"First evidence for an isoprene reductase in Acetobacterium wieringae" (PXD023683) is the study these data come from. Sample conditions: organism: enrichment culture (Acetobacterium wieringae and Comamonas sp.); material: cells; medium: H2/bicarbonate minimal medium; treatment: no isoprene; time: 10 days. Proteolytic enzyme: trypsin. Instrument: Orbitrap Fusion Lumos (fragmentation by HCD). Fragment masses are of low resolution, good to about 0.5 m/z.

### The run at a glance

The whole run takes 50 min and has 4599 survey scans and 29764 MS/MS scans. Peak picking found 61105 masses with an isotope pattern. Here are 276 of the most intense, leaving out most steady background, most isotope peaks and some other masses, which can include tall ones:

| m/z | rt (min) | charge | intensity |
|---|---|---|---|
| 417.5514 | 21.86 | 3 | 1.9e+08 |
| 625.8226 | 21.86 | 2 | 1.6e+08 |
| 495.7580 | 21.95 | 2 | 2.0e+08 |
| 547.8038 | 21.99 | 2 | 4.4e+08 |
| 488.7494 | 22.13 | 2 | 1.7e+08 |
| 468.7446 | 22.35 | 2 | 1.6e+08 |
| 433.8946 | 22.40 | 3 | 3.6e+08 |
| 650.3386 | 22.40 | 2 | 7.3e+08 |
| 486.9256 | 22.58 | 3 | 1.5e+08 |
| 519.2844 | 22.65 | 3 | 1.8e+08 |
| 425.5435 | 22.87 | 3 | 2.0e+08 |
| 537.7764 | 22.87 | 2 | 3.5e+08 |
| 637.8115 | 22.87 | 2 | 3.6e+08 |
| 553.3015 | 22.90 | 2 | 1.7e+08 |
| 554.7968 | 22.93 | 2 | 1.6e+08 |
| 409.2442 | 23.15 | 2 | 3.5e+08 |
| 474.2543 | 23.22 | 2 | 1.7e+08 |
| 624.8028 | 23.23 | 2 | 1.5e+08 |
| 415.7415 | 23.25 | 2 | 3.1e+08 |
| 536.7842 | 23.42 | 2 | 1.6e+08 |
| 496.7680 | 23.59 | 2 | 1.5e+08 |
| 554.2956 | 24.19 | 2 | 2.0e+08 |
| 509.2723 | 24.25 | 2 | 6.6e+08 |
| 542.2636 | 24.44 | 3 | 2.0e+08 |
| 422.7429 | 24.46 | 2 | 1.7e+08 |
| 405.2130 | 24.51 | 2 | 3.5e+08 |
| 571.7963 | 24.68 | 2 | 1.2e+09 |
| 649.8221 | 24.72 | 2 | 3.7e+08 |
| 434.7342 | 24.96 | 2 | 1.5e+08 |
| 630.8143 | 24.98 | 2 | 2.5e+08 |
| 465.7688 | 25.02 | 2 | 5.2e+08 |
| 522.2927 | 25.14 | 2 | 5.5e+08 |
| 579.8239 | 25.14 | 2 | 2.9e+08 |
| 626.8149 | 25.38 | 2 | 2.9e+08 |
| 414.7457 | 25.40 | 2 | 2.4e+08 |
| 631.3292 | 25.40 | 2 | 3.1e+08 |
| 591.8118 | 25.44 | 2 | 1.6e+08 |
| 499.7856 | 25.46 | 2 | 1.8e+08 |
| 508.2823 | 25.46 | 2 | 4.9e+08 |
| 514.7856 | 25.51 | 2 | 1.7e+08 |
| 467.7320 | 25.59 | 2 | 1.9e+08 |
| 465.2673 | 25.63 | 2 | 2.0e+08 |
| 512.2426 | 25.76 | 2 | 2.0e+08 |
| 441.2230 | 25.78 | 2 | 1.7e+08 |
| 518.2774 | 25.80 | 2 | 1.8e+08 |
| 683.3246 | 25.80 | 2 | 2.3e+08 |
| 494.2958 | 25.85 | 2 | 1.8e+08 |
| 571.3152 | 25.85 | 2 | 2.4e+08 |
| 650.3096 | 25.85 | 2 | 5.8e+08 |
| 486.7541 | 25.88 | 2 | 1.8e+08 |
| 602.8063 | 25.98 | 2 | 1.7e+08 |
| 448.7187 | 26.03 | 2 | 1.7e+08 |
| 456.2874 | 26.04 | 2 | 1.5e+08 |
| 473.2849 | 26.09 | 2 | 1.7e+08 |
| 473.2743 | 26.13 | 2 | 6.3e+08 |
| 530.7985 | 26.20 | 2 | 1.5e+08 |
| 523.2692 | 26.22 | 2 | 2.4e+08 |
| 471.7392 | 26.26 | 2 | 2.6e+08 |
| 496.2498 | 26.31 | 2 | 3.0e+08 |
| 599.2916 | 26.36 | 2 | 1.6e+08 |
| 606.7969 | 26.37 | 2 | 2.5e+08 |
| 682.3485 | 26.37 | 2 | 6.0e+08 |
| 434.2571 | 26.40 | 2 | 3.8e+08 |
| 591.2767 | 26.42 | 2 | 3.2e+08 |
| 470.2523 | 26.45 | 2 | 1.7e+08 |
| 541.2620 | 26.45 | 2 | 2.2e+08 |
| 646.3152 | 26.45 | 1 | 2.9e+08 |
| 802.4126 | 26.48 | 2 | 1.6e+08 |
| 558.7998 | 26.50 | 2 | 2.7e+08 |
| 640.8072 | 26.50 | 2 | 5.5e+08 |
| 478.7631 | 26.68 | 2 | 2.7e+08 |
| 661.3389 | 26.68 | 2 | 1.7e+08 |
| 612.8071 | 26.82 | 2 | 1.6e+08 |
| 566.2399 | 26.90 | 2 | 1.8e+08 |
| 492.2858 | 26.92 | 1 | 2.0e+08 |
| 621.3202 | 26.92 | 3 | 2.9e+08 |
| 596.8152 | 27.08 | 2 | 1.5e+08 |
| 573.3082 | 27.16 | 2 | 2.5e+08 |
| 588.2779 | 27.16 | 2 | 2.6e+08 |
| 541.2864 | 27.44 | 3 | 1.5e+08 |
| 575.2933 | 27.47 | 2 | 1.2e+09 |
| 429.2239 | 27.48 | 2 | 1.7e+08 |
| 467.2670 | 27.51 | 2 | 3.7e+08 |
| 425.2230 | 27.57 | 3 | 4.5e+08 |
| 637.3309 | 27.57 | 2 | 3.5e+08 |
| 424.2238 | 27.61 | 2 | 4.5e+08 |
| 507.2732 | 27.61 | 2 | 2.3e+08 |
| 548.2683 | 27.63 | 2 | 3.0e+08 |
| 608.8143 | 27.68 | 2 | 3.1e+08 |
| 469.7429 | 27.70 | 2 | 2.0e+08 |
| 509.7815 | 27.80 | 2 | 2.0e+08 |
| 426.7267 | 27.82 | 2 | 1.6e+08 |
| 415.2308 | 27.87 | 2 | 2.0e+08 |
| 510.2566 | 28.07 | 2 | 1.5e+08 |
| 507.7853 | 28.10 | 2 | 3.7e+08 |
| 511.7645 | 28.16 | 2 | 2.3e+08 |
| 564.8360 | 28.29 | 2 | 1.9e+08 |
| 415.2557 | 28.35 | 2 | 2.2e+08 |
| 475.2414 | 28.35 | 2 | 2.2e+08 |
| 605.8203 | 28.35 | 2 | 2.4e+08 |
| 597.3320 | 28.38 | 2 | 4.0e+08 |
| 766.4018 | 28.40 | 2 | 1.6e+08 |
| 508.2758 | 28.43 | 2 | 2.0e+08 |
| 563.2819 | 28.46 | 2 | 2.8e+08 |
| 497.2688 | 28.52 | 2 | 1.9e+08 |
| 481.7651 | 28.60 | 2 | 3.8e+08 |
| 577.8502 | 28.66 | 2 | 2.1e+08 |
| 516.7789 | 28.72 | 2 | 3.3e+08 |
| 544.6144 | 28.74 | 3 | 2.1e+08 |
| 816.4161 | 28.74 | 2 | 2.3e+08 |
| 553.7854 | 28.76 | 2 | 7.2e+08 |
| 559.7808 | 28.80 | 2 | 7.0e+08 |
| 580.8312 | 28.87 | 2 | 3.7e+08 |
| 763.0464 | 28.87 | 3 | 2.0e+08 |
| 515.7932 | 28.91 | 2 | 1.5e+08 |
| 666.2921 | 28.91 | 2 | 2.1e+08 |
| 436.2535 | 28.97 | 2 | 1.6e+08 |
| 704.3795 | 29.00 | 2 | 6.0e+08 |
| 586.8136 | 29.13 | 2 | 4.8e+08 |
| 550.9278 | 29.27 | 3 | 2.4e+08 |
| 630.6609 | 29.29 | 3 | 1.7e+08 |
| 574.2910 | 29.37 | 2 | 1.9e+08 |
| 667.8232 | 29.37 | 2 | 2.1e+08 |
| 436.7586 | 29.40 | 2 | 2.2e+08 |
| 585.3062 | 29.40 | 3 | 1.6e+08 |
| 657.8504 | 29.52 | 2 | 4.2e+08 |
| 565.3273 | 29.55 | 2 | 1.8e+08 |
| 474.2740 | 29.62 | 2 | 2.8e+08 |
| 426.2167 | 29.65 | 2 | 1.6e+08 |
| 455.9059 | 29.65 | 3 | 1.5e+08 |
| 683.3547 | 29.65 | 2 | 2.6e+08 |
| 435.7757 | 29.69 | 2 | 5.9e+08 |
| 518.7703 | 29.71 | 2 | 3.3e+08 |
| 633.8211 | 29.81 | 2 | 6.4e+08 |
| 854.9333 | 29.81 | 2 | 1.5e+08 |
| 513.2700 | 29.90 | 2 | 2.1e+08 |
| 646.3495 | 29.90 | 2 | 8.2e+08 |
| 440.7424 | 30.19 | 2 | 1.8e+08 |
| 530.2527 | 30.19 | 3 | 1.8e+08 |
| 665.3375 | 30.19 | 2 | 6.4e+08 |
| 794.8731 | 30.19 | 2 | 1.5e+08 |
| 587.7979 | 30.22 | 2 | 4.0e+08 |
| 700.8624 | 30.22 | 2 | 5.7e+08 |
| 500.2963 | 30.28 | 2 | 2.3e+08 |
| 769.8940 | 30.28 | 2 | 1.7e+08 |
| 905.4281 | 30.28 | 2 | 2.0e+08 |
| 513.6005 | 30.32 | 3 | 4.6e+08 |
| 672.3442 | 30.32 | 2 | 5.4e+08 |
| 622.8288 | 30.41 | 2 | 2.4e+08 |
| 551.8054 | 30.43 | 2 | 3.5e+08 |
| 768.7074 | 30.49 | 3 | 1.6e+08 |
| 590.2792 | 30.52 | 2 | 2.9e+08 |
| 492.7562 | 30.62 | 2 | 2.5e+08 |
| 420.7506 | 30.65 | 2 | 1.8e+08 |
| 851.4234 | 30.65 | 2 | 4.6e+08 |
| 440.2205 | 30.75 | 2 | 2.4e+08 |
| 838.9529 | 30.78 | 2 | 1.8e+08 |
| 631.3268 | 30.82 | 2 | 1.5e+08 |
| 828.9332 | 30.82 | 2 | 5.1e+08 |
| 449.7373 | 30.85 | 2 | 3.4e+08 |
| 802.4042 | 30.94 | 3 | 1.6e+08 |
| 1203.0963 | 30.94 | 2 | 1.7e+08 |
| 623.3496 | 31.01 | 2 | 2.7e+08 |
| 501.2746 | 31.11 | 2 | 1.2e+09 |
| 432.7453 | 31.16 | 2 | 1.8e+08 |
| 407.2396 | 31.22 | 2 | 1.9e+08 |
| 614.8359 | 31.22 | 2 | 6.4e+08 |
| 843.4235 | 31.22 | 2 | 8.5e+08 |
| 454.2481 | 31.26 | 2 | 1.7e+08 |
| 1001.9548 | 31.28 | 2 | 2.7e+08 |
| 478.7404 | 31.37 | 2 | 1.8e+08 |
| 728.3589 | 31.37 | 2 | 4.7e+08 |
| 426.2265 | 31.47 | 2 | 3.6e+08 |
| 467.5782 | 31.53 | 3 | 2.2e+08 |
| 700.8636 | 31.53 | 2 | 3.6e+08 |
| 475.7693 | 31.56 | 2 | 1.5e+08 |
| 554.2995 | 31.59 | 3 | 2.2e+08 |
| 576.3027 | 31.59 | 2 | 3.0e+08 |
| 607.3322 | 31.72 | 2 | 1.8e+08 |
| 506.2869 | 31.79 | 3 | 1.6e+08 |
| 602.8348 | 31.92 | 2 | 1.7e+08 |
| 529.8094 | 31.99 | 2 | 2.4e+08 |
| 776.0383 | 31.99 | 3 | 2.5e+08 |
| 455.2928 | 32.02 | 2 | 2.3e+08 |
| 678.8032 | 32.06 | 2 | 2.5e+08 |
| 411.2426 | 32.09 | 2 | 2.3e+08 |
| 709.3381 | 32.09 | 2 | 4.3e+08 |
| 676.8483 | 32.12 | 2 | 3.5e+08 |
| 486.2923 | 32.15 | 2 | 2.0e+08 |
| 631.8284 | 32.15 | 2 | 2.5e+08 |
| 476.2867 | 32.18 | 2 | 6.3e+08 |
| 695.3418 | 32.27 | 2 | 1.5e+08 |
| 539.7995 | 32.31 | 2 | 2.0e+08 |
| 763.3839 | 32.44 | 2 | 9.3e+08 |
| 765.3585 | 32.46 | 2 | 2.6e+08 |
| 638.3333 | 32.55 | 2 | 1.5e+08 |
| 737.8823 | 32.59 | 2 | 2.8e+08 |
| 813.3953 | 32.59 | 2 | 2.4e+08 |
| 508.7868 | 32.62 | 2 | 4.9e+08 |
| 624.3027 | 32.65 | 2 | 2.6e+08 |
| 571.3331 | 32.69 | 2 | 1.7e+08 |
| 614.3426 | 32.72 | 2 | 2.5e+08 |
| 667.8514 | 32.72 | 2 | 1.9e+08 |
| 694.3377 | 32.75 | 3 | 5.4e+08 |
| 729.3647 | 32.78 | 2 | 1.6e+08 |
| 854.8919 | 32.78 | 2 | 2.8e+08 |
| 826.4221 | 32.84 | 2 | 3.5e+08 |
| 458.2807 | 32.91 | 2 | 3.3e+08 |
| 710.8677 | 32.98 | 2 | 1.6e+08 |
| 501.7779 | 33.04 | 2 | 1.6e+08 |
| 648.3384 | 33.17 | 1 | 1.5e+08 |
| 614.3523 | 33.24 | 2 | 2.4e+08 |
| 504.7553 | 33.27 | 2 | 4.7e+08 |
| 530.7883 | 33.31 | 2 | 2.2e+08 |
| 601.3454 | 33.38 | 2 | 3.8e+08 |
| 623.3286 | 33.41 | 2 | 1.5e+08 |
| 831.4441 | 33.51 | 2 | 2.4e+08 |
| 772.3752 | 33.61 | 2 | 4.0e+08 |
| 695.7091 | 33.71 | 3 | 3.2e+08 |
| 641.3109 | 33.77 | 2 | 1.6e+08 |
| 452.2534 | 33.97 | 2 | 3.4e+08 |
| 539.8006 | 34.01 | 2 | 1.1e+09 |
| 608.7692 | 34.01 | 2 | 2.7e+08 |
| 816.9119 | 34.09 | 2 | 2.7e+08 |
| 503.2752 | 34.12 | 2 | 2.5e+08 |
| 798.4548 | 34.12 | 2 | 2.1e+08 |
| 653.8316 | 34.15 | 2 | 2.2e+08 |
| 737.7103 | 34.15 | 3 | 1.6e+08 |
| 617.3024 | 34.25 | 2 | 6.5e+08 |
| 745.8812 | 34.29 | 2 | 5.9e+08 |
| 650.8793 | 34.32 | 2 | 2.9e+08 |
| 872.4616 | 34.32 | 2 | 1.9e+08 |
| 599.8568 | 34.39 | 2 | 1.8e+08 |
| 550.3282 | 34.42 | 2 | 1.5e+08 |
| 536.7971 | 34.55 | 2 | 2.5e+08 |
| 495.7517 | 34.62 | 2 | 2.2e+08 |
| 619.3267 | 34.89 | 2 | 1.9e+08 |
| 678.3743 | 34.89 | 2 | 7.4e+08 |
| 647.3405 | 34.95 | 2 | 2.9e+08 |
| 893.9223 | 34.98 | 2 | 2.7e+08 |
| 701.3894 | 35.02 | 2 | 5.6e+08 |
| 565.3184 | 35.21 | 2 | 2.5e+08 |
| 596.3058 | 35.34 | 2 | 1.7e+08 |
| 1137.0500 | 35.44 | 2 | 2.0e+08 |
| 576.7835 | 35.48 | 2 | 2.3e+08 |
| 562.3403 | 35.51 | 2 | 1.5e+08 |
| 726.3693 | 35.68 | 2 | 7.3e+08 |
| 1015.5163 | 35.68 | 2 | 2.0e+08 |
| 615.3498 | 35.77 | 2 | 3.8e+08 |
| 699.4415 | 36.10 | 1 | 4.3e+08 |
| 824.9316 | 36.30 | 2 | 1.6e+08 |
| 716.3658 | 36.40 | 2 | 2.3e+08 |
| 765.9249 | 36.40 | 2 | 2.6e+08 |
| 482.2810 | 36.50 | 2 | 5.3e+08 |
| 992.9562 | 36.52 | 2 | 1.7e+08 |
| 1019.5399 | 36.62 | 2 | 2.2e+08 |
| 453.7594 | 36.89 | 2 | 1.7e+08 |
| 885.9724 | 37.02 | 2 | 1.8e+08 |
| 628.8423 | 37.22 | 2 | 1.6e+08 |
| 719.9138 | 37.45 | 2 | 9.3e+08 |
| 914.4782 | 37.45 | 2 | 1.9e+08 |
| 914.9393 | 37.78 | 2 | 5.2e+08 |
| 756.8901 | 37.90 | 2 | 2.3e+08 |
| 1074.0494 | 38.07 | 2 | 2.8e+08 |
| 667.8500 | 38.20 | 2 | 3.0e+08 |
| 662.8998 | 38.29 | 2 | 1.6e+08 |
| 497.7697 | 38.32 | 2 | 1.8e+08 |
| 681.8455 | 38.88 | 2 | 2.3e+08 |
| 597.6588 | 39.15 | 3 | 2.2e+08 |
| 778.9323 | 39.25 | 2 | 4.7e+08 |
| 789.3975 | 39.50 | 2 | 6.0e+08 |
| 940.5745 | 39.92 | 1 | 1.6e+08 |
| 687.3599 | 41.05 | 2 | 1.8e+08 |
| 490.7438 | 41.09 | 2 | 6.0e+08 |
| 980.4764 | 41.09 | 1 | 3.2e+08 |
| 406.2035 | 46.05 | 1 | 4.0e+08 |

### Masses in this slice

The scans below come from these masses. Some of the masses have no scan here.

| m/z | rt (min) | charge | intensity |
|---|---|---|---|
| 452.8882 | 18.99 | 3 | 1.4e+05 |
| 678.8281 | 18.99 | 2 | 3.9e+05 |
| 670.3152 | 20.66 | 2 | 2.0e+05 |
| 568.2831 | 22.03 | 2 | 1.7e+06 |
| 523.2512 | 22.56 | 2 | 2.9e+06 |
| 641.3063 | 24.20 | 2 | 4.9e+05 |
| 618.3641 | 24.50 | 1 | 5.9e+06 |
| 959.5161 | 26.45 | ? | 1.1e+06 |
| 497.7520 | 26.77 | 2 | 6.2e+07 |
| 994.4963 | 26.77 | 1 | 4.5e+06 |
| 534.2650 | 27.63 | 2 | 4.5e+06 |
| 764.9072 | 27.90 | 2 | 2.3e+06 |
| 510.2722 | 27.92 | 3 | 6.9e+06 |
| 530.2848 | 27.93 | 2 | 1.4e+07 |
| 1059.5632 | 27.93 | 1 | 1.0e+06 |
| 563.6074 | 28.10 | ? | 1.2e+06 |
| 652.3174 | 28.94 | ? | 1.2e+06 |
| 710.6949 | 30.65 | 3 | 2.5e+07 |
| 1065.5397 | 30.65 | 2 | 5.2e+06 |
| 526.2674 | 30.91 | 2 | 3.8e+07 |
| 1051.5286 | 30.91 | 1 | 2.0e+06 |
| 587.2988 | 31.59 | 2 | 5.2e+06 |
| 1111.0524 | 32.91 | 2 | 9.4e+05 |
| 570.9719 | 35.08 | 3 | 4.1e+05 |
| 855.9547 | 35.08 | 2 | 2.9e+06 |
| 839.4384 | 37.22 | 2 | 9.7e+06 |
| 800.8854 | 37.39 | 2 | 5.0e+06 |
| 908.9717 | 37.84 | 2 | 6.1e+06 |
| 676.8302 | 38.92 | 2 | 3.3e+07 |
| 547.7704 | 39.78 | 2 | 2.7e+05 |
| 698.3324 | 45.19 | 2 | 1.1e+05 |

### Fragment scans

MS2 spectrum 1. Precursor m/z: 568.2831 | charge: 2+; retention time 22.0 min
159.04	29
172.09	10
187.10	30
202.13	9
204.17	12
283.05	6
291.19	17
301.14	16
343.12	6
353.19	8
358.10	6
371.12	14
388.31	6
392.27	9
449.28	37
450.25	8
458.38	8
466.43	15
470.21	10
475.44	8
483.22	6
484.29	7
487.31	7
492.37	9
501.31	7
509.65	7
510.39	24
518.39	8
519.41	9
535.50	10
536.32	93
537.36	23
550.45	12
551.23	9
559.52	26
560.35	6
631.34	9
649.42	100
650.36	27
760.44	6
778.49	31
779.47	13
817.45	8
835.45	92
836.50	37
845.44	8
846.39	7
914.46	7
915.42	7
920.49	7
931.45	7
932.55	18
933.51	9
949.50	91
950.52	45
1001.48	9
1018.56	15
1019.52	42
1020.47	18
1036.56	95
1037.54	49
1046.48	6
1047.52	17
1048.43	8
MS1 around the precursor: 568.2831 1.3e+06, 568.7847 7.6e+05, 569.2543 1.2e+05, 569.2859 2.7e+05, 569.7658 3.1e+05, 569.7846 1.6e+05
Peak assignments: [(159.04, "a2"), (187.10, "b2"), (204.17, "y2"), (283.05, "b3-H2O"), (291.19, "y3"), (301.14, "b3"), (358.10, "b4"), (392.27, "y4"), (449.28, "y5"), (450.25, "y5 13C"), (466.43, "y10-H2O 2+"), (470.21, "b5-NH3"), (475.44, "y10 2+"), (487.31, "b5"), (518.39, "y6-H2O"), (536.32, "y6"), (537.36, "y6 13C"), (559.52, "precursor-H2O 2+"), (631.34, "y7-H2O"), (649.42, "y7"), (650.36, "y7 13C"), (760.44, "y8-H2O"), (778.49, "y8"), (779.47, "y8 13C"), (817.45, "y9-H2O or a9"), (835.45, "y9"), (836.50, "y9 13C"), (845.44, "b9"), (914.46, "b10-H2O"), (915.42, "b10-NH3"), (931.45, "y10-H2O"), (932.55, "b10"), (933.51, "b10 13C"), (949.50, "y10"), (950.52, "y10 13C"), (1018.56, "y11-H2O"), (1019.52, "y11-NH3"), (1020.47, "y11-NH3 13C"), (1036.56, "y11"), (1037.54, "y11 13C")]
Leading candidate: VSNGELSGTSGK (99%)

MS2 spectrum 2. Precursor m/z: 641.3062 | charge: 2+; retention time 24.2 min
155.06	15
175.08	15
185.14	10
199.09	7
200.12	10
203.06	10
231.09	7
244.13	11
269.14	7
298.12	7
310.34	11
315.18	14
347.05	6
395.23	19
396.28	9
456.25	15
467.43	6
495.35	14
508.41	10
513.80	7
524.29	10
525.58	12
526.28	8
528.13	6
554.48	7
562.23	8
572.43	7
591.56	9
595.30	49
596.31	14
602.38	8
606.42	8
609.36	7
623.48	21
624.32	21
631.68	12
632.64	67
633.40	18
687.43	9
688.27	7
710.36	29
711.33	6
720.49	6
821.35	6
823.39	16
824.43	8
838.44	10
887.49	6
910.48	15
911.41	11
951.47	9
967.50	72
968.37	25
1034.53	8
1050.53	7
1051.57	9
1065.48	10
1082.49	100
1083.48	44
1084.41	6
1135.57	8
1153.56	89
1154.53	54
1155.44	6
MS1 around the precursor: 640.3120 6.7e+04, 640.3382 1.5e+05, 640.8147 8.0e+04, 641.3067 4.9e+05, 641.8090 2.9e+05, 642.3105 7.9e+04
Peak assignments: [(175.08, "y1"), (200.12, "b2"), (298.12, "b3-NH3"), (315.18, "b3"), (395.23, "y3"), (524.29, "y4"), (572.43, "b6"), (595.30, "y5"), (596.31, "y5 13C"), (632.64, "precursor-H2O 2+"), (687.43, "b7"), (710.36, "y6"), (711.33, "y6 13C"), (823.39, "y7"), (824.43, "y7 13C"), (887.49, "b9"), (910.48, "y8"), (911.41, "y8 13C"), (967.50, "y9"), (968.37, "y9 13C"), (1065.48, "y10-NH3"), (1082.49, "y10"), (1083.48, "y10 13C"), (1135.57, "y11-H2O"), (1153.56, "y11"), (1154.53, "y11 13C")]
Leading candidate: KADGSLDAEGYR (99%)

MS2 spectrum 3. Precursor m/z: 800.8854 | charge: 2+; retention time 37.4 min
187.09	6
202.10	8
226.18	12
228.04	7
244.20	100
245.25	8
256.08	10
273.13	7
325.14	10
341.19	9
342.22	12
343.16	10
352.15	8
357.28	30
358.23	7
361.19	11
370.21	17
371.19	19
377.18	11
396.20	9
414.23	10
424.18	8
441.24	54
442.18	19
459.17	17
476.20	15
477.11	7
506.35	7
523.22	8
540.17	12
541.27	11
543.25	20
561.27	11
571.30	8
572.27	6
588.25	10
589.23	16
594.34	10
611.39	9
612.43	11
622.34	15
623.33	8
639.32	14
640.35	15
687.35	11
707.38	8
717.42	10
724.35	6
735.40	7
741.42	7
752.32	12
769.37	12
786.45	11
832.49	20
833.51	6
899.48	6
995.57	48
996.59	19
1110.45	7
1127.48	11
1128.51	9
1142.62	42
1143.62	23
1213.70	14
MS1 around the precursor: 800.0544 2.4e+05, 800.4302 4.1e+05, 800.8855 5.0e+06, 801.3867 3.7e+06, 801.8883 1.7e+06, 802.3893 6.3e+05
Peak assignments: [(187.09, "b2"), (226.18, "y2-H2O"), (244.20, "y2"), (256.08, "b3-H2O"), (357.28, "y3"), (358.23, "y3 13C"), (370.21, "b4-H2O"), (371.19, "b4-NH3"), (441.24, "b5-H2O"), (459.17, "b5"), (588.25, "b6-H2O"), (589.23, "b6-NH3"), (717.42, "y6"), (741.42, "a7"), (752.32, "b7-NH3"), (769.37, "b7"), (832.49, "y7"), (833.51, "y7 13C"), (995.57, "y8"), (996.59, "y8 13C"), (1127.48, "b10-H2O"), (1128.51, "b10-H2O 13C"), (1142.62, "y9"), (1143.62, "y9 13C"), (1213.70, "y10")]
Leading candidate: EGSNAFYDNFVIPK (99%)

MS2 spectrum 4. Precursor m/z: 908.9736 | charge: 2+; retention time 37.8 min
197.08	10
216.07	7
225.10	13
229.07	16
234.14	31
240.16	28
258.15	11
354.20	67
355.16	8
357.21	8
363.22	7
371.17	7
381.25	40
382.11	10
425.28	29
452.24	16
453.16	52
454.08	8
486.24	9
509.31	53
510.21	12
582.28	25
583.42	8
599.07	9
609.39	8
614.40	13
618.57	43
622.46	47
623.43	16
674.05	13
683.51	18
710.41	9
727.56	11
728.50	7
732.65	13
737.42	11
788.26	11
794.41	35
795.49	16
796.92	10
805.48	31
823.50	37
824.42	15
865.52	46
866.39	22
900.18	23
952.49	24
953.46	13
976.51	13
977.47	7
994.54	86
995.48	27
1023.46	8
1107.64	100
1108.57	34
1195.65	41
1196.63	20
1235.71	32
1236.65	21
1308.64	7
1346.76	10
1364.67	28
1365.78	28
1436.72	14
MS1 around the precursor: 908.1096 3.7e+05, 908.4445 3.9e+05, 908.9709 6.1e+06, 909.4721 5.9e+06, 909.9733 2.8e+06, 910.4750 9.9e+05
Peak assignments: [(197.08, "a2"), (216.07, "y2-H2O"), (225.10, "b2"), (234.14, "y2"), (354.20, "b3"), (355.16, "b3 13C"), (363.22, "y3-H2O"), (381.25, "y3"), (382.11, "y3 13C"), (425.28, "a4"), (452.24, "y4"), (453.16, "b4"), (454.08, "b4 13C"), (509.31, "y5"), (510.21, "y5 13C"), (582.28, "b5"), (583.42, "b5 13C"), (609.39, "y12-H2O 2+"), (618.57, "y12 2+"), (622.46, "y6"), (623.43, "y6 13C"), (674.05, "y13-H2O 2+"), (710.41, "b6"), (732.65, "y14 2+"), (737.42, "y7"), (794.41, "y8"), (796.92, "y15 2+"), (805.48, "b7-H2O"), (823.50, "b7"), (824.42, "b7 13C"), (865.52, "y9"), (866.39, "y9 13C"), (900.18, "precursor-H2O 2+"), (952.49, "b8"), (953.46, "b8 13C"), (976.51, "y10-H2O"), (994.54, "y10"), (995.48, "y10 13C"), (1023.46, "b9"), (1107.64, "y11"), (1108.57, "y11 13C"), (1195.65, "b11"), (1196.63, "b11 13C"), (1235.71, "y12"), (1236.65, "y12 13C"), (1308.64, "b12"), (1346.76, "y13-H2O"), (1364.67, "y13"), (1365.78, "b13"), (1436.72, "b14")]
Leading candidate: [-17.0265]-QIEVEKLEAGDIGAFSK (99%)

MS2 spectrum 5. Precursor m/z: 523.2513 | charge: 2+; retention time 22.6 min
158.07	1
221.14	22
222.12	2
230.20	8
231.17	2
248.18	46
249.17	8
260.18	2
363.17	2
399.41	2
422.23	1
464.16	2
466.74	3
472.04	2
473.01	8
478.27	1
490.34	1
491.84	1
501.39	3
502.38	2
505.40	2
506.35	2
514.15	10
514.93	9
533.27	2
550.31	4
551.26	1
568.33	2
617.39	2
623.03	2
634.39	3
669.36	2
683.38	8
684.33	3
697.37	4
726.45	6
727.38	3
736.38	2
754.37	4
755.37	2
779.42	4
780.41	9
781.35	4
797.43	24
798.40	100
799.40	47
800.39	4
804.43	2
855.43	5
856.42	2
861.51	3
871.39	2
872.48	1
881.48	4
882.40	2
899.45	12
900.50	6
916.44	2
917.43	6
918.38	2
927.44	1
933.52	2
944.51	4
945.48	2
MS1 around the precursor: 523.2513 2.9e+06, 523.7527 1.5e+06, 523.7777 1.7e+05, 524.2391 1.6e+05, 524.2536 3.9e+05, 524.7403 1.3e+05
Peak assignments: [(221.14, "a2"), (230.20, "y2-H2O"), (248.18, "y2"), (249.17, "b2"), (363.17, "y3"), (514.15, "precursor-H2O 2+"), (550.31, "b4-H2O"), (568.33, "b4"), (634.39, "y5"), (683.38, "b5"), (684.33, "b5 13C"), (779.42, "y6-H2O"), (780.41, "b6-H2O or y6-NH3"), (797.43, "y6"), (798.40, "b6"), (799.40, "b6 13C"), (881.48, "b7-H2O"), (899.45, "b7"), (900.50, "b7 13C"), (944.51, "y7"), (945.48, "y7 13C")]
Leading candidate: TFYRDDTK (99%)

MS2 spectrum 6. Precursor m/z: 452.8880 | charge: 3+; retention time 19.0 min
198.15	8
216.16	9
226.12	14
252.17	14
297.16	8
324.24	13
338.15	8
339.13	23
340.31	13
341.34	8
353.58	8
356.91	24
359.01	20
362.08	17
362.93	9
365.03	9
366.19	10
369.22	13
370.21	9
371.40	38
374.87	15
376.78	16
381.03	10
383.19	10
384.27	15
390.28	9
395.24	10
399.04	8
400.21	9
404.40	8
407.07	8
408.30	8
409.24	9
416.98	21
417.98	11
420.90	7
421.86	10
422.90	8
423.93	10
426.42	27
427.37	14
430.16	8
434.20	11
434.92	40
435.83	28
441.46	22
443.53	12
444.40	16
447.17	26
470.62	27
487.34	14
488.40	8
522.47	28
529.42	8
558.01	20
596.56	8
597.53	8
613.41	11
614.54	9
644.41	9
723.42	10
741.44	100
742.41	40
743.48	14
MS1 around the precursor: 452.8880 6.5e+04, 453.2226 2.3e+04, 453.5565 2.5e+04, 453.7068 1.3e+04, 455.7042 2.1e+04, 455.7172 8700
Peak assignments: [(226.12, "b2-NH3"), (297.16, "b3-NH3"), (371.40, "y6 2+"), (383.19, "b4-H2O"), (434.92, "y7 2+"), (447.17, "precursor-H2O 3+"), (522.47, "y9 2+"), (529.42, "y4"), (558.01, "y10 2+"), (644.41, "y5"), (741.44, "y6"), (742.41, "y6 13C")]
Leading candidate: QNASSQPDRPEK (99%)

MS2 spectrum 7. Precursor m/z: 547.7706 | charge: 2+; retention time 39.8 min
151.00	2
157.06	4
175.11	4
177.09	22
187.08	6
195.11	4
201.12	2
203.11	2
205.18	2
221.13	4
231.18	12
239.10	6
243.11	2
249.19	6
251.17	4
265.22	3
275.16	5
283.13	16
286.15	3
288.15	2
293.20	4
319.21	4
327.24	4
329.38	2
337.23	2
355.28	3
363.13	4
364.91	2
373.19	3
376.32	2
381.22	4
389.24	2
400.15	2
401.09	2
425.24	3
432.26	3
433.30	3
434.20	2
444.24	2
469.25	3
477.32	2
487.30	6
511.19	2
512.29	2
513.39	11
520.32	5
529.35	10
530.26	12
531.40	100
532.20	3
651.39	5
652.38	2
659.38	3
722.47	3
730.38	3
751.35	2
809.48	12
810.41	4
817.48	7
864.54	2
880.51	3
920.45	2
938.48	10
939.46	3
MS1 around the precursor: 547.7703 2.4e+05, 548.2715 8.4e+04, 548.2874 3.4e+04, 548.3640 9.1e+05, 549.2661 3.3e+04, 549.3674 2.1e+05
Peak assignments: [(175.11, "y1"), (286.15, "b2"), (288.15, "y2"), (355.28, "b3-H2O"), (373.19, "b3"), (389.24, "y3"), (444.24, "b4"), (520.32, "y4"), (651.39, "y5"), (652.38, "y5 13C"), (722.47, "y6"), (809.48, "y7"), (810.41, "y7 13C"), (938.48, "y8"), (939.46, "y8 13C")]
Leading candidate: [+43.0058]-IESAMMTIR (40%)

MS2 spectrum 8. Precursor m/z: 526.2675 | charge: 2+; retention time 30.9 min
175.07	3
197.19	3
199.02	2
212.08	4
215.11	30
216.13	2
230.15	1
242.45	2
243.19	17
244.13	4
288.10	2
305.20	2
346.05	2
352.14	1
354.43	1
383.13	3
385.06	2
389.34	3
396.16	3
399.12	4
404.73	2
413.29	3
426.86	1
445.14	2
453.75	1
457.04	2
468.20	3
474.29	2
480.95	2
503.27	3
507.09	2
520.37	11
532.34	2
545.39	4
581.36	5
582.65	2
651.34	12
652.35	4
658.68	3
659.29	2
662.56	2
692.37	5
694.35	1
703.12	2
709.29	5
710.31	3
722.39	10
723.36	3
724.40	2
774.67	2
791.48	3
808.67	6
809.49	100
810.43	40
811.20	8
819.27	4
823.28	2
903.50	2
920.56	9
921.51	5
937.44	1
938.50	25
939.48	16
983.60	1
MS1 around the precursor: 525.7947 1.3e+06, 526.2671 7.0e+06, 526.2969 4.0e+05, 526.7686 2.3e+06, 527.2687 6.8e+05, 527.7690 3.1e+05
Peak assignments: [(175.07, "y1"), (215.11, "a2"), (243.19, "b2"), (389.34, "y3"), (503.27, "y4-NH3"), (520.37, "y4"), (532.34, "b5"), (651.34, "y5"), (652.35, "y5 13C"), (722.39, "y6"), (723.36, "y6 13C"), (791.48, "y7-H2O"), (809.49, "y7"), (810.43, "y7 13C"), (920.56, "y8-H2O"), (938.50, "y8"), (939.48, "y8 13C")]
Leading candidate: IESAMMTIR (99%)

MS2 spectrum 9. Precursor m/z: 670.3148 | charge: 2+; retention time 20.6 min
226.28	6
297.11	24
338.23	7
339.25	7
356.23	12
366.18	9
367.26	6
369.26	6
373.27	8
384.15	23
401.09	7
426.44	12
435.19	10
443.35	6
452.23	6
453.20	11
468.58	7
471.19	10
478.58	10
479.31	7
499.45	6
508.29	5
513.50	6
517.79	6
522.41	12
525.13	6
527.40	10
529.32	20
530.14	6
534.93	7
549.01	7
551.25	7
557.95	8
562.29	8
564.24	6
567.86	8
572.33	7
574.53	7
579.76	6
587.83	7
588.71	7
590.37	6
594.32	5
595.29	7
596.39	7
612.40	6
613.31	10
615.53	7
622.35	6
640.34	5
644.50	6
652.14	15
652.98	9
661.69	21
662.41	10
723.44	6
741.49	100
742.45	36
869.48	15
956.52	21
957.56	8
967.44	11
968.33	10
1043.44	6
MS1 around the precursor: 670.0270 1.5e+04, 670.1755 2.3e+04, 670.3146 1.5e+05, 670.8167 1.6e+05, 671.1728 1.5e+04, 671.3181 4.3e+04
Against scan 6, this peptide measures about 17.03 Da lighter. The peaks in common include scan 6's y4, y5, y6, y7 2+ and y9 2+.
Peak assignments: [(297.11, "b3"), (356.23, "y3-NH3 or a4"), (366.18, "b4-H2O"), (373.27, "y3"), (384.15, "b4"), (426.44, "y7-H2O 2+"), (435.19, "y7 2+"), (453.20, "b5-H2O"), (471.19, "b5"), (522.41, "y9 2+"), (529.32, "y4"), (530.14, "y4 13C"), (644.50, "y5"), (723.44, "y6-H2O"), (741.49, "y6"), (742.45, "y6 13C"), (869.48, "y7"), (956.52, "y8"), (957.56, "y8 13C"), (967.44, "b9"), (1043.44, "y9")]
Leading candidate: [-17.0265]-QNASSQPDRPEK (99%)

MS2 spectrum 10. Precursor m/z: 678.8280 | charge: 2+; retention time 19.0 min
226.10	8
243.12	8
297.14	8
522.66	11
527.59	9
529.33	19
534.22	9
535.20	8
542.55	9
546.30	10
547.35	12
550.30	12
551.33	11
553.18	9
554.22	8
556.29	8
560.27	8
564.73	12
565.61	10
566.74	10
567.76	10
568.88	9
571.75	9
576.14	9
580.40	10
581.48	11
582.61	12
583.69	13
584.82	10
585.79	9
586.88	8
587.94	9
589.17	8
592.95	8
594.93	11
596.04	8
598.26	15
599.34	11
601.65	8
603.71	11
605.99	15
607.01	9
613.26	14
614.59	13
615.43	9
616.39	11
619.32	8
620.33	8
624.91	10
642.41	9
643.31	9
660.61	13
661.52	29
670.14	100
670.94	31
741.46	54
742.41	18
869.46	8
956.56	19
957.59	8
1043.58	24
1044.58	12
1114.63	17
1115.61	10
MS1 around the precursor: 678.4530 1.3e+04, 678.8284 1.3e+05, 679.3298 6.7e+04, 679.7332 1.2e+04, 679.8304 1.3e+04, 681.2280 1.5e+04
Relative to scan 9, this peptide measures about 17.03 Da heavier. Recurring here: that scan's y4, y6, y7, y8 and y9.
Peak assignments: [(226.10, "b2-NH3"), (243.12, "b2"), (297.14, "b3-NH3"), (529.33, "y4"), (598.26, "b6-H2O"), (605.99, "b11 2+ or y11-H2O 2+"), (616.39, "b6"), (670.14, "precursor-H2O 2+"), (741.46, "y6"), (742.41, "y6 13C"), (869.46, "y7"), (956.56, "y8"), (957.59, "y8 13C"), (1043.58, "y9"), (1044.58, "y9 13C"), (1114.63, "y10"), (1115.61, "y10 13C")]
Leading candidate: QNASSQPDRPEK (99%)

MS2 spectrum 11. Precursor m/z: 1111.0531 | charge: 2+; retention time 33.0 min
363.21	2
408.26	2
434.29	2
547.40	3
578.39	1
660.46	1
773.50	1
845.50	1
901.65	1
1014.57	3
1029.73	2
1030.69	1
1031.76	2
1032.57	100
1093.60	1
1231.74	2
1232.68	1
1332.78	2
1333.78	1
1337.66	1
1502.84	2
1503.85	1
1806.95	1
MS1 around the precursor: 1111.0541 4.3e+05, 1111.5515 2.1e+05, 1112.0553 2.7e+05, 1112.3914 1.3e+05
Peak assignments: [(363.21, "y3"), (434.29, "y4"), (547.40, "y5"), (660.46, "y6"), (773.50, "y7"), (901.65, "y9"), (1029.73, "y11"), (1030.69, "y11 13C"), (1332.78, "y14"), (1333.78, "y14 13C")]
Leading candidate: GSVTAGNSSQTSDGAGALILASEK (90%)

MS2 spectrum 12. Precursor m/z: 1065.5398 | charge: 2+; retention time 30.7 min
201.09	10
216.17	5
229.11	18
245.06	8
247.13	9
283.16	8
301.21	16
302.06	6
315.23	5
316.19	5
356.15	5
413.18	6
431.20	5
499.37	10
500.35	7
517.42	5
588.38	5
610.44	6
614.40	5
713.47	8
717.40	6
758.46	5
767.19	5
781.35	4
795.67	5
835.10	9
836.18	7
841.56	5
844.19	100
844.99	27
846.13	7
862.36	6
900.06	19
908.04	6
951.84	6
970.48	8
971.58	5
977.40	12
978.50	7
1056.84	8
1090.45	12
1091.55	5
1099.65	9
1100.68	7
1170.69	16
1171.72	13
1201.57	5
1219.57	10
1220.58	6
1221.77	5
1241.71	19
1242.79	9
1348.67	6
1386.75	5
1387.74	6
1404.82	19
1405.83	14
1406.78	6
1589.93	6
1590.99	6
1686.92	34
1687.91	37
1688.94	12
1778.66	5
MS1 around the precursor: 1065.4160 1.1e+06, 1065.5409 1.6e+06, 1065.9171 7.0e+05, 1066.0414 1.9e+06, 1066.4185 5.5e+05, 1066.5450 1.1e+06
Peak assignments: [(201.09, "a2"), (229.11, "b2"), (283.16, "y3-H2O"), (301.21, "y3"), (316.19, "b3"), (499.37, "y5"), (614.40, "y6"), (713.47, "y7"), (767.19, "y14 2+"), (795.67, "y15 2+"), (835.10, "y16-H2O 2+"), (841.56, "y8"), (844.19, "y16 2+"), (908.04, "y17 2+"), (970.48, "y9"), (971.58, "y9 13C"), (1056.84, "precursor-H2O 2+"), (1099.65, "y10"), (1100.68, "y10 13C"), (1170.69, "y11"), (1171.72, "y11 13C"), (1241.71, "y12"), (1242.79, "y12 13C"), (1386.75, "y13-H2O"), (1387.74, "y13-NH3"), (1404.82, "y13"), (1405.83, "y13 13C"), (1589.93, "y15"), (1590.99, "y15 13C"), (1686.92, "y16"), (1687.91, "y16 13C")]
Leading candidate: DLSQPGQYAAEEKVDVVGPK (99%)

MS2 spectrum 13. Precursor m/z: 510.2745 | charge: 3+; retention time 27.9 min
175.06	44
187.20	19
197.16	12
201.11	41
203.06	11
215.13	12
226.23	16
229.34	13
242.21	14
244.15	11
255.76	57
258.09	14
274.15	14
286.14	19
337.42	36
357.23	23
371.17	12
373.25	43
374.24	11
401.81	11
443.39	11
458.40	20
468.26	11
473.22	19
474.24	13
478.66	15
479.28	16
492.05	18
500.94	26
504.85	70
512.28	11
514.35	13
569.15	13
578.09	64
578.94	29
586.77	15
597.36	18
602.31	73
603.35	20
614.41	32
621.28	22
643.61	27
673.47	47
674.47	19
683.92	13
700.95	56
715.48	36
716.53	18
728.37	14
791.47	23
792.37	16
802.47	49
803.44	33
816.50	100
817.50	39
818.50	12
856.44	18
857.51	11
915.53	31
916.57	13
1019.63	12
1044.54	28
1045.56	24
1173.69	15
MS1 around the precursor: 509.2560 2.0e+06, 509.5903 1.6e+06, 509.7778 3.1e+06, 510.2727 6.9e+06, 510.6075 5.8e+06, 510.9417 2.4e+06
Peak assignments: [(175.06, "y1"), (187.20, "y3 2+"), (244.15, "b2"), (255.76, "y4 2+"), (274.15, "y2"), (337.42, "y5 2+"), (357.23, "b3"), (373.25, "y3"), (374.24, "y3 13C"), (401.81, "y6 2+"), (458.40, "y7 2+"), (468.26, "b4-NH3"), (586.77, "y9 2+"), (614.41, "b5"), (643.61, "y10 2+"), (673.47, "y5"), (674.47, "y5 13C"), (700.95, "y11 2+"), (802.47, "y6"), (803.44, "y6 13C"), (856.44, "b7"), (857.51, "b7 13C"), (915.53, "y7"), (916.57, "y7 13C"), (1019.63, "b8"), (1044.54, "y8"), (1045.56, "y8 13C")]
Leading candidate: KDIQEIEYHVVR (99%)

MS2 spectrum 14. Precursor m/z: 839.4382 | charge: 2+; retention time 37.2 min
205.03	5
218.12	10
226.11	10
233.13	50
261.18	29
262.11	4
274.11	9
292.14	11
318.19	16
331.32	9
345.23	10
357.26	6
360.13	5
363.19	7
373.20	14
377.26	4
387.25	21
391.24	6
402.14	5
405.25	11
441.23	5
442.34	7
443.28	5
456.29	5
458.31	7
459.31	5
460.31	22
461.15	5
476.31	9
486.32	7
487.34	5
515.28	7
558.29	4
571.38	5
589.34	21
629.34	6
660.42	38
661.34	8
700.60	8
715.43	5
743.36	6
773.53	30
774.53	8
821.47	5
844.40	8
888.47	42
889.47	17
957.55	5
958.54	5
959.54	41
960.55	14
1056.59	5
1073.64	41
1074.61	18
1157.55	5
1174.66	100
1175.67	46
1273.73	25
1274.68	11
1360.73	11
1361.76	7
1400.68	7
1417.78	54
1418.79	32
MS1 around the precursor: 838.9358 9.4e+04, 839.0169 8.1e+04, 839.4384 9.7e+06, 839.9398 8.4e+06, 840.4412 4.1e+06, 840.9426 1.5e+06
Peak assignments: [(218.12, "y2"), (233.13, "a2"), (261.18, "b2"), (318.19, "b3"), (331.32, "y3"), (377.26, "a4"), (387.25, "b4-H2O"), (405.25, "b4"), (442.34, "y4-H2O"), (460.31, "y4"), (461.15, "y4 13C"), (476.31, "a5"), (486.32, "b5-H2O"), (571.38, "y5-H2O"), (589.34, "y5"), (660.42, "y6"), (661.34, "y6 13C"), (773.53, "y7"), (774.53, "y7 13C"), (888.47, "y8"), (889.47, "y8 13C"), (959.54, "y9"), (960.55, "y9 13C"), (1056.59, "y10-NH3"), (1073.64, "y10"), (1074.61, "y10 13C"), (1157.55, "y11-NH3"), (1174.66, "y11"), (1175.67, "y11 13C"), (1273.73, "y12"), (1274.68, "y12 13C"), (1360.73, "y13"), (1361.76, "y13 13C"), (1400.68, "y14-NH3"), (1417.78, "y14"), (1418.79, "y14 13C")]
Leading candidate: LFGSVTNADIAEELAK (99%)

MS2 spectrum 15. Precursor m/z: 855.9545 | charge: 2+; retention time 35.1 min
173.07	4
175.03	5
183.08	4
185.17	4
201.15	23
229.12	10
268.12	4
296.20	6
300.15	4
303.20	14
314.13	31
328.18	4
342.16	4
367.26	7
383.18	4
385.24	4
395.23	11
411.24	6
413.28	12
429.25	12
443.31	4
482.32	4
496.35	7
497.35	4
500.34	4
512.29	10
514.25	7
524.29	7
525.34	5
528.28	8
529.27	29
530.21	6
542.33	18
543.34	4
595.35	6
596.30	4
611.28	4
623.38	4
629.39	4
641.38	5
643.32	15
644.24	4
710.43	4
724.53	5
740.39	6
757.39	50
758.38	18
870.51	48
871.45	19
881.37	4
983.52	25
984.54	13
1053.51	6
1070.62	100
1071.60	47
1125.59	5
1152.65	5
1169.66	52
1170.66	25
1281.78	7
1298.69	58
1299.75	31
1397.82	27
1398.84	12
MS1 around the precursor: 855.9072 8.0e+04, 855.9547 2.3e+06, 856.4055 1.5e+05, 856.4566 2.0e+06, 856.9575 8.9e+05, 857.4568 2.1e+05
Peak assignments: [(173.07, "a2"), (175.03, "y1"), (183.08, "b2-H2O"), (201.15, "b2"), (296.20, "b3-H2O"), (303.20, "y2"), (314.13, "b3"), (385.24, "a4"), (395.23, "b4-H2O"), (413.28, "b4"), (512.29, "y4-NH3"), (514.25, "a5"), (524.29, "b5-H2O"), (529.27, "y4"), (530.21, "y4 13C"), (542.33, "b5"), (543.34, "b5 13C"), (623.38, "b6-H2O"), (641.38, "b6"), (643.32, "y5"), (644.24, "y5 13C"), (710.43, "b7-H2O"), (740.39, "y6-NH3"), (757.39, "y6"), (758.38, "y6 13C"), (870.51, "y7"), (871.45, "y7 13C"), (983.52, "y8"), (984.54, "y8 13C"), (1053.51, "y9-NH3"), (1070.62, "y9"), (1071.60, "y9 13C"), (1152.65, "y10-NH3"), (1169.66, "y10"), (1170.66, "y10 13C"), (1298.69, "y11"), (1299.75, "y11 13C"), (1397.82, "y12"), (1398.84, "y12 13C")]
Leading candidate: EAIVEVSLINNPEQR (99%)

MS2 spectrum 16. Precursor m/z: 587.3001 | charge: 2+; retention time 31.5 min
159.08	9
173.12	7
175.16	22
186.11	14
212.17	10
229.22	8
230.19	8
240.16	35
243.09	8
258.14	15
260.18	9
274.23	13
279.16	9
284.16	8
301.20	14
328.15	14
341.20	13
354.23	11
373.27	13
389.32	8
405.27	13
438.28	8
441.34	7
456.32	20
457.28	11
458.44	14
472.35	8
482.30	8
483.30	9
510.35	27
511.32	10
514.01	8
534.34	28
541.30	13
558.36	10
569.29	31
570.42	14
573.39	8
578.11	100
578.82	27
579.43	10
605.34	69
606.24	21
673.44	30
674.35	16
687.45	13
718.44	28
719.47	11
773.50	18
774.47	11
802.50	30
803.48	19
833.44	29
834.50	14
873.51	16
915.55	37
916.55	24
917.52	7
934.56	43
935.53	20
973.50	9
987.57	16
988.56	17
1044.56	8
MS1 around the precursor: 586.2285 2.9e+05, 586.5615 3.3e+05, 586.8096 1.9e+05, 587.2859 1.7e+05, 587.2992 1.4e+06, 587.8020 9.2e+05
Peak assignments: [(175.16, "y1"), (212.17, "a2"), (240.16, "b2"), (274.23, "y2"), (341.20, "b3"), (405.27, "y3"), (438.28, "b4-H2O"), (456.32, "b4"), (534.34, "y4"), (541.30, "a5"), (569.29, "b5"), (570.42, "b5 13C"), (578.11, "precursor-H2O 2+"), (605.34, "y5"), (606.24, "y5 13C"), (718.44, "y6"), (719.47, "y6 13C"), (833.44, "y7"), (834.50, "y7 13C"), (934.56, "y8"), (935.53, "y8 13C"), (1044.56, "y9-H2O")]
Leading candidate: [-17.0265]-QKTDLAEMVR (99%)

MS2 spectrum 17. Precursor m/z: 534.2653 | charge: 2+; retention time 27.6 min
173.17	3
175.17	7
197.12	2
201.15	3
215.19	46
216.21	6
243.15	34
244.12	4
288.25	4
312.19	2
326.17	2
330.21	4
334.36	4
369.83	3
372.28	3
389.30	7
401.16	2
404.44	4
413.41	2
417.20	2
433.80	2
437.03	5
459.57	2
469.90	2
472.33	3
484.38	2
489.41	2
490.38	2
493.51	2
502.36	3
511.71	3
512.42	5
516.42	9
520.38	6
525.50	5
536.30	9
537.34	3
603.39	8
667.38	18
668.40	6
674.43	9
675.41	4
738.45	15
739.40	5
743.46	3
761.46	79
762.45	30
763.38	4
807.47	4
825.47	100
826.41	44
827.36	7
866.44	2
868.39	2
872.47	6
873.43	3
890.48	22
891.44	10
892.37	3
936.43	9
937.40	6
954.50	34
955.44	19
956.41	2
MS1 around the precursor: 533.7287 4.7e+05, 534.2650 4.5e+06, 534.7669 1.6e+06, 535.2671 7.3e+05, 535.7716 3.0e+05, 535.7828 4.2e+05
Against scan 8, this peptide measures about 16.00 Da heavier. The peaks in common include that scan's b2, y1, y3 and y4. Shifted by that mass: that scan's y5 to 667.38, y6 to 738.45, y7 to 825.47, y8 to 954.50.
Peak assignments: [(175.17, "y1"), (215.19, "a2"), (243.15, "b2"), (288.25, "y2"), (312.19, "b3-H2O"), (330.21, "b3"), (372.28, "y3-NH3"), (389.30, "y3"), (401.16, "b4"), (502.36, "y4-H2O"), (520.38, "y4"), (667.38, "y5"), (668.40, "y5 13C"), (738.45, "y6"), (739.40, "y6 13C"), (807.47, "y7-H2O"), (825.47, "y7"), (826.41, "y7 13C"), (936.43, "y8-H2O"), (954.50, "y8"), (955.44, "y8 13C")]
Leading candidate: IESAM[+15.9949]MTIR (80%); IESAMM[+15.9949]TIR (20%)

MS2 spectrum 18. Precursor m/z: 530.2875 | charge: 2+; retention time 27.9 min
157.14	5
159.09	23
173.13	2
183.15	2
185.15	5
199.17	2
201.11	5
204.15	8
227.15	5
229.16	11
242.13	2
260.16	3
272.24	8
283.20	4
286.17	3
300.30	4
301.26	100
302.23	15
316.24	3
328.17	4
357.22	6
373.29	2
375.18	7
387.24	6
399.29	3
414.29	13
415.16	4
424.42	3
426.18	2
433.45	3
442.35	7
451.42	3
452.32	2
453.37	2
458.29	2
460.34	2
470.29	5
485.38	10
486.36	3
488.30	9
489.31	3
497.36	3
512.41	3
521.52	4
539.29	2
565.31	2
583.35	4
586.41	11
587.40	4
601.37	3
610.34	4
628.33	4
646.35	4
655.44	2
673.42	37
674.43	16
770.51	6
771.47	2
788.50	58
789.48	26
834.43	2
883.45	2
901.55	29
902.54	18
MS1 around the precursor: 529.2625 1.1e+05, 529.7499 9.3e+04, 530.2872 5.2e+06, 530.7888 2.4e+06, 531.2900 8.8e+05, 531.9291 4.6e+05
Peak assignments: [(159.09, "b2"), (204.15, "y2"), (272.24, "b3"), (283.20, "y3-H2O"), (301.26, "y3"), (387.24, "b4"), (414.29, "y4"), (415.16, "y4 13C"), (485.38, "y5"), (486.36, "y5 13C"), (586.41, "y6"), (587.40, "y6 13C"), (628.33, "b7-H2O"), (646.35, "b7"), (655.44, "y7-H2O"), (673.42, "y7"), (674.43, "y7 13C"), (770.51, "y8-H2O"), (788.50, "y8"), (789.48, "y8 13C"), (883.45, "y9-H2O"), (901.55, "y9"), (902.54, "y9 13C")]
Leading candidate: SALDSTALPGK (99%)

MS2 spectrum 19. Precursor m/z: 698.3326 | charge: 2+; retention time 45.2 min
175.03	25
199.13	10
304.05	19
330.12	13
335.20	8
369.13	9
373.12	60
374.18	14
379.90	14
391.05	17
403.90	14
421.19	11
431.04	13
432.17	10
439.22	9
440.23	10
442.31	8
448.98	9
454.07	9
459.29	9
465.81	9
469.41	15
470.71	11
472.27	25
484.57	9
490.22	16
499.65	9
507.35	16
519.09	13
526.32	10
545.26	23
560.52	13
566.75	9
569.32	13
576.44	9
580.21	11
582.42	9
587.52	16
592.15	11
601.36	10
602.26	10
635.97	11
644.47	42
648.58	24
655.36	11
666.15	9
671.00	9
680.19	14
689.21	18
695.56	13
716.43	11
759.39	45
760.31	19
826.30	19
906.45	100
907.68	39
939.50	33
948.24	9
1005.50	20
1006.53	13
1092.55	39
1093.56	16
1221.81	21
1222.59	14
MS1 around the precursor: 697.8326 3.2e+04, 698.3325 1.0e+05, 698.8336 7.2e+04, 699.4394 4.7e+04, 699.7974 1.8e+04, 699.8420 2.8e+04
Peak assignments: [(175.03, "b1 or y1"), (304.05, "b2 or y2"), (373.12, "b3-H2O"), (374.18, "b3-H2O 13C"), (391.05, "b3"), (432.17, "y3"), (472.27, "b4-H2O"), (490.22, "b4"), (545.26, "y4"), (644.47, "y5"), (689.21, "precursor-H2O 2+"), (759.39, "y6"), (760.31, "y6 13C"), (906.45, "y7"), (1005.50, "y8"), (1006.53, "y8 13C"), (1092.55, "y9"), (1093.56, "y9 13C")]
Leading candidate: [+43.0058]-MESVFDVLQER (85%)

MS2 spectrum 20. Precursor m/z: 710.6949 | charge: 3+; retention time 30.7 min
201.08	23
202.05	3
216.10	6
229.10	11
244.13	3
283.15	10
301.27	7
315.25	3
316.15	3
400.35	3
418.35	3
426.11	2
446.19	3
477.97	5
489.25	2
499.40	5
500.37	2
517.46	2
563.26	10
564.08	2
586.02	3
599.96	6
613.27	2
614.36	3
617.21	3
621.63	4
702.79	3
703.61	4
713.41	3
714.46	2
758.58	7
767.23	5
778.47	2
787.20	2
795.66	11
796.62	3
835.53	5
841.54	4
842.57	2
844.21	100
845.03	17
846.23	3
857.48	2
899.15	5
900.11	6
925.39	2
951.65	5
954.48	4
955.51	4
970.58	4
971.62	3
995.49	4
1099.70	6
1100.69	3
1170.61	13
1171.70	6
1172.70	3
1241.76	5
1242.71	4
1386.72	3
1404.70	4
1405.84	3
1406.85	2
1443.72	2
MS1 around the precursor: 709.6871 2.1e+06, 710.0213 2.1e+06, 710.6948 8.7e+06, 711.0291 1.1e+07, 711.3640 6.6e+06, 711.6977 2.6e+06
Same neutral mass as scan 12, at another charge and at about the same time. The peaks in common include that scan's y7, y8, y9, y10, y11, y12, y15 2+ and y16 2+.
Peak assignments: [(201.08, "a2 or y4 2+"), (229.10, "b2"), (283.15, "y3-H2O"), (301.27, "y3"), (316.15, "b3"), (400.35, "y4"), (499.40, "y5"), (500.37, "y5 13C"), (563.26, "y16 3+"), (586.02, "y11 2+"), (614.36, "y6"), (621.63, "y12 2+"), (713.41, "y7"), (795.66, "y15 2+"), (841.54, "y8"), (842.57, "y8 13C"), (844.21, "y16 2+"), (951.65, "y18 2+"), (970.58, "y9"), (971.62, "y9 13C"), (1099.70, "y10"), (1100.69, "y10 13C"), (1170.61, "y11"), (1171.70, "y11 13C"), (1241.76, "y12"), (1242.71, "y12 13C")]
Leading candidate: DLSQPGQYAAEEKVDVVGPK (99%)

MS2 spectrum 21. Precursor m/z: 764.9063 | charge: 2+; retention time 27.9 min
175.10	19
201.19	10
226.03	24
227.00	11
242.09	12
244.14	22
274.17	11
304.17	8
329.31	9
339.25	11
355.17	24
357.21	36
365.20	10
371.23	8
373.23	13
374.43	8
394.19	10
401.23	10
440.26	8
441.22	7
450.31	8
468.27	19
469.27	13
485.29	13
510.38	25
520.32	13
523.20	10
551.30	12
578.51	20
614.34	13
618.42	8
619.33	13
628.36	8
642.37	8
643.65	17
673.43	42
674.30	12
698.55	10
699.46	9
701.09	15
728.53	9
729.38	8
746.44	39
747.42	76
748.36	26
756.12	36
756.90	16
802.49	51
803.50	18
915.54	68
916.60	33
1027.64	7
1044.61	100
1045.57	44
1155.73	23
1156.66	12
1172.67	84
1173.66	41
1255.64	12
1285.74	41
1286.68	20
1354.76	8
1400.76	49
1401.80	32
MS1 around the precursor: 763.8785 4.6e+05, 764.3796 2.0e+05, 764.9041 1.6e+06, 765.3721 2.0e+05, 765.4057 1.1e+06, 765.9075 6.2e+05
The same neutral mass as scan 13, in a different charge state and at about the same time. The peaks in common include that scan's y2, y3, y5, y6, y7, y8, y10 2+ and y11 2+.
Peak assignments: [(175.10, "y1"), (244.14, "b2"), (274.17, "y2"), (329.31, "a3"), (339.25, "b3-H2O"), (357.21, "b3"), (373.23, "y3"), (468.27, "b4-NH3"), (485.29, "b4"), (510.38, "y4"), (614.34, "b5"), (628.36, "b10 2+"), (643.65, "y10 2+"), (673.43, "y5"), (674.30, "y5 13C"), (701.09, "y11 2+"), (756.12, "precursor-H2O 2+"), (802.49, "y6"), (803.50, "y6 13C"), (915.54, "y7"), (916.60, "y7 13C"), (1027.64, "y8-NH3"), (1044.61, "y8"), (1045.57, "y8 13C"), (1172.67, "y9"), (1173.66, "y9 13C"), (1255.64, "b10"), (1285.74, "y10"), (1286.68, "y10 13C"), (1354.76, "b11"), (1400.76, "y11"), (1401.80, "y11 13C")]
Leading candidate: KDIQEIEYHVVR (99%)

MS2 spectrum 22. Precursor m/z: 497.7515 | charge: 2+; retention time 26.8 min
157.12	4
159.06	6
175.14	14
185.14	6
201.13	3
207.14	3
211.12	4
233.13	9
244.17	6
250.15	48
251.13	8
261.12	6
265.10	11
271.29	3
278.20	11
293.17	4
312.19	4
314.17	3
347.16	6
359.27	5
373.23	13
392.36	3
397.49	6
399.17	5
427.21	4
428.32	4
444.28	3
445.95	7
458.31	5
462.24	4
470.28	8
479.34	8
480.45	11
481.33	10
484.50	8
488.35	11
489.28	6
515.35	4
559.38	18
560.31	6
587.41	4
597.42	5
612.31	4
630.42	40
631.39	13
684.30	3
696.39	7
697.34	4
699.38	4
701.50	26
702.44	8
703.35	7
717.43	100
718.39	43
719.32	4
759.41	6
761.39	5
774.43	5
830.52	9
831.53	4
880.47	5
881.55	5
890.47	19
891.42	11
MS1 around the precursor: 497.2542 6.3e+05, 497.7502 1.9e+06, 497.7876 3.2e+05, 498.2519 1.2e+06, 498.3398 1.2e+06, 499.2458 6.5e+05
Peak assignments: [(157.12, "y1-H2O"), (175.14, "y1"), (250.15, "a2"), (261.12, "b2-NH3"), (278.20, "b2"), (347.16, "b3-H2O"), (359.27, "y7 2+"), (373.23, "y3"), (470.28, "y4-H2O"), (488.35, "y4"), (559.38, "y5"), (560.31, "y5 13C"), (612.31, "y6-H2O"), (630.42, "y6"), (631.39, "y6 13C"), (699.38, "y7-H2O"), (717.43, "y7"), (718.39, "y7 13C"), (880.47, "y8")]
Leading candidate: NYSAADVVR (99%)

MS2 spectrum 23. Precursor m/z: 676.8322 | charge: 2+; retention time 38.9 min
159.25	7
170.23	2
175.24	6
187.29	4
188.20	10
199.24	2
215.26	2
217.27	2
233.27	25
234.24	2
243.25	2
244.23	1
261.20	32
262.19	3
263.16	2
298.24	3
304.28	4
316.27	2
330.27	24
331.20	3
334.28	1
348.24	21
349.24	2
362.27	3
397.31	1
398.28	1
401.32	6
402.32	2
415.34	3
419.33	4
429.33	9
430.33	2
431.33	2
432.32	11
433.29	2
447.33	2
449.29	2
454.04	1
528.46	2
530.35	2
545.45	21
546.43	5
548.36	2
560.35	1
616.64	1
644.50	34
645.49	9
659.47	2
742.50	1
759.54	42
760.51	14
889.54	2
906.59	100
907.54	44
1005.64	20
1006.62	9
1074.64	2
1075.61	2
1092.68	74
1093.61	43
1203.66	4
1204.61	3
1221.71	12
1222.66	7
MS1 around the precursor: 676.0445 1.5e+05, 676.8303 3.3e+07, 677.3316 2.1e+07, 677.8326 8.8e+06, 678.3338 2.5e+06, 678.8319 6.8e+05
Relative to scan 19, the neutral mass is about 43.00 Da lighter. The peaks in common include scan 19's y3, y4, y5, y6, y7, y8 and y9. Shifted by that mass: that scan's b3 to 348.24, b4 to 447.33.
Peak assignments: [(175.24, "y1"), (233.27, "a2"), (261.20, "b2"), (304.28, "y2"), (330.27, "b3-H2O"), (348.24, "b3"), (415.34, "y3-NH3"), (419.33, "a4"), (429.33, "b4-H2O"), (430.33, "b4-H2O 13C"), (432.32, "y3"), (433.29, "y3 13C"), (447.33, "b4"), (528.46, "y4-NH3"), (545.45, "y4"), (546.43, "y4 13C"), (644.50, "y5"), (645.49, "y5 13C"), (759.54, "y6"), (760.51, "y6 13C"), (889.54, "y7-NH3"), (906.59, "y7"), (907.54, "y7 13C"), (1005.64, "y8"), (1006.62, "y8 13C"), (1074.64, "y9-H2O"), (1075.61, "y9-NH3"), (1092.68, "y9"), (1093.61, "y9 13C"), (1203.66, "y10-H2O"), (1221.71, "y10"), (1222.66, "y10 13C")]
Leading candidate: MESVFDVLQER (99%)

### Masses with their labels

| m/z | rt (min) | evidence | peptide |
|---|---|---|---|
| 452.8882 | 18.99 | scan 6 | QNASSQPDRPEK |
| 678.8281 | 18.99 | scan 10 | QNASSQPDRPEK |
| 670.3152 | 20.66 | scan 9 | [-17.0265]-QNASSQPDRPEK |
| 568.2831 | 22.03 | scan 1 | VSNGELSGTSGK |
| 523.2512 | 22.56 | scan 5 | TFYRDDTK |
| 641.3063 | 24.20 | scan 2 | KADGSLDAEGYR |
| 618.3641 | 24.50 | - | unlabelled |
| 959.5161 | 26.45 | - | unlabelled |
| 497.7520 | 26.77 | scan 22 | NYSAADVVR |
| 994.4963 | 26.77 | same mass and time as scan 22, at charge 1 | NYSAADVVR |
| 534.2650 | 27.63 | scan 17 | IESAM[+15.9949]MTIR (site uncertain) |
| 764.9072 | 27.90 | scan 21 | KDIQEIEYHVVR |
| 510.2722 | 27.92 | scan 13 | KDIQEIEYHVVR |
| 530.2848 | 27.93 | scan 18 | SALDSTALPGK |
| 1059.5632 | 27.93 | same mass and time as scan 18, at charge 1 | SALDSTALPGK |
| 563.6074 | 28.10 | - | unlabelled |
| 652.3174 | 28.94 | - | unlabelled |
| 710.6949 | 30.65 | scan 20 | DLSQPGQYAAEEKVDVVGPK |
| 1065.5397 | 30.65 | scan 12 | DLSQPGQYAAEEKVDVVGPK |
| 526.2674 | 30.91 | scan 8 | IESAMMTIR |
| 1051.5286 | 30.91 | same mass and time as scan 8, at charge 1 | IESAMMTIR |
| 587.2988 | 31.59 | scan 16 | [-17.0265]-QKTDLAEMVR |
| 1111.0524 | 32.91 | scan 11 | GSVTAGNSSQTSDGAGALILASEK |
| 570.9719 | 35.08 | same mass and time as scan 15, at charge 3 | EAIVEVSLINNPEQR |
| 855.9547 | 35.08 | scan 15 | EAIVEVSLINNPEQR |
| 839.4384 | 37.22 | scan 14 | LFGSVTNADIAEELAK |
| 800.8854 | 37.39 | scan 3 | EGSNAFYDNFVIPK |
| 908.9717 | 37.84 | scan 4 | [-17.0265]-QIEVEKLEAGDIGAFSK |
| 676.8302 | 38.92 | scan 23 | MESVFDVLQER |
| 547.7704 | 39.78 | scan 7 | [+43.0058]-IESAMMTIR (only a guess) |
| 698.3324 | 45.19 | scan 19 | [+43.0058]-MESVFDVLQER |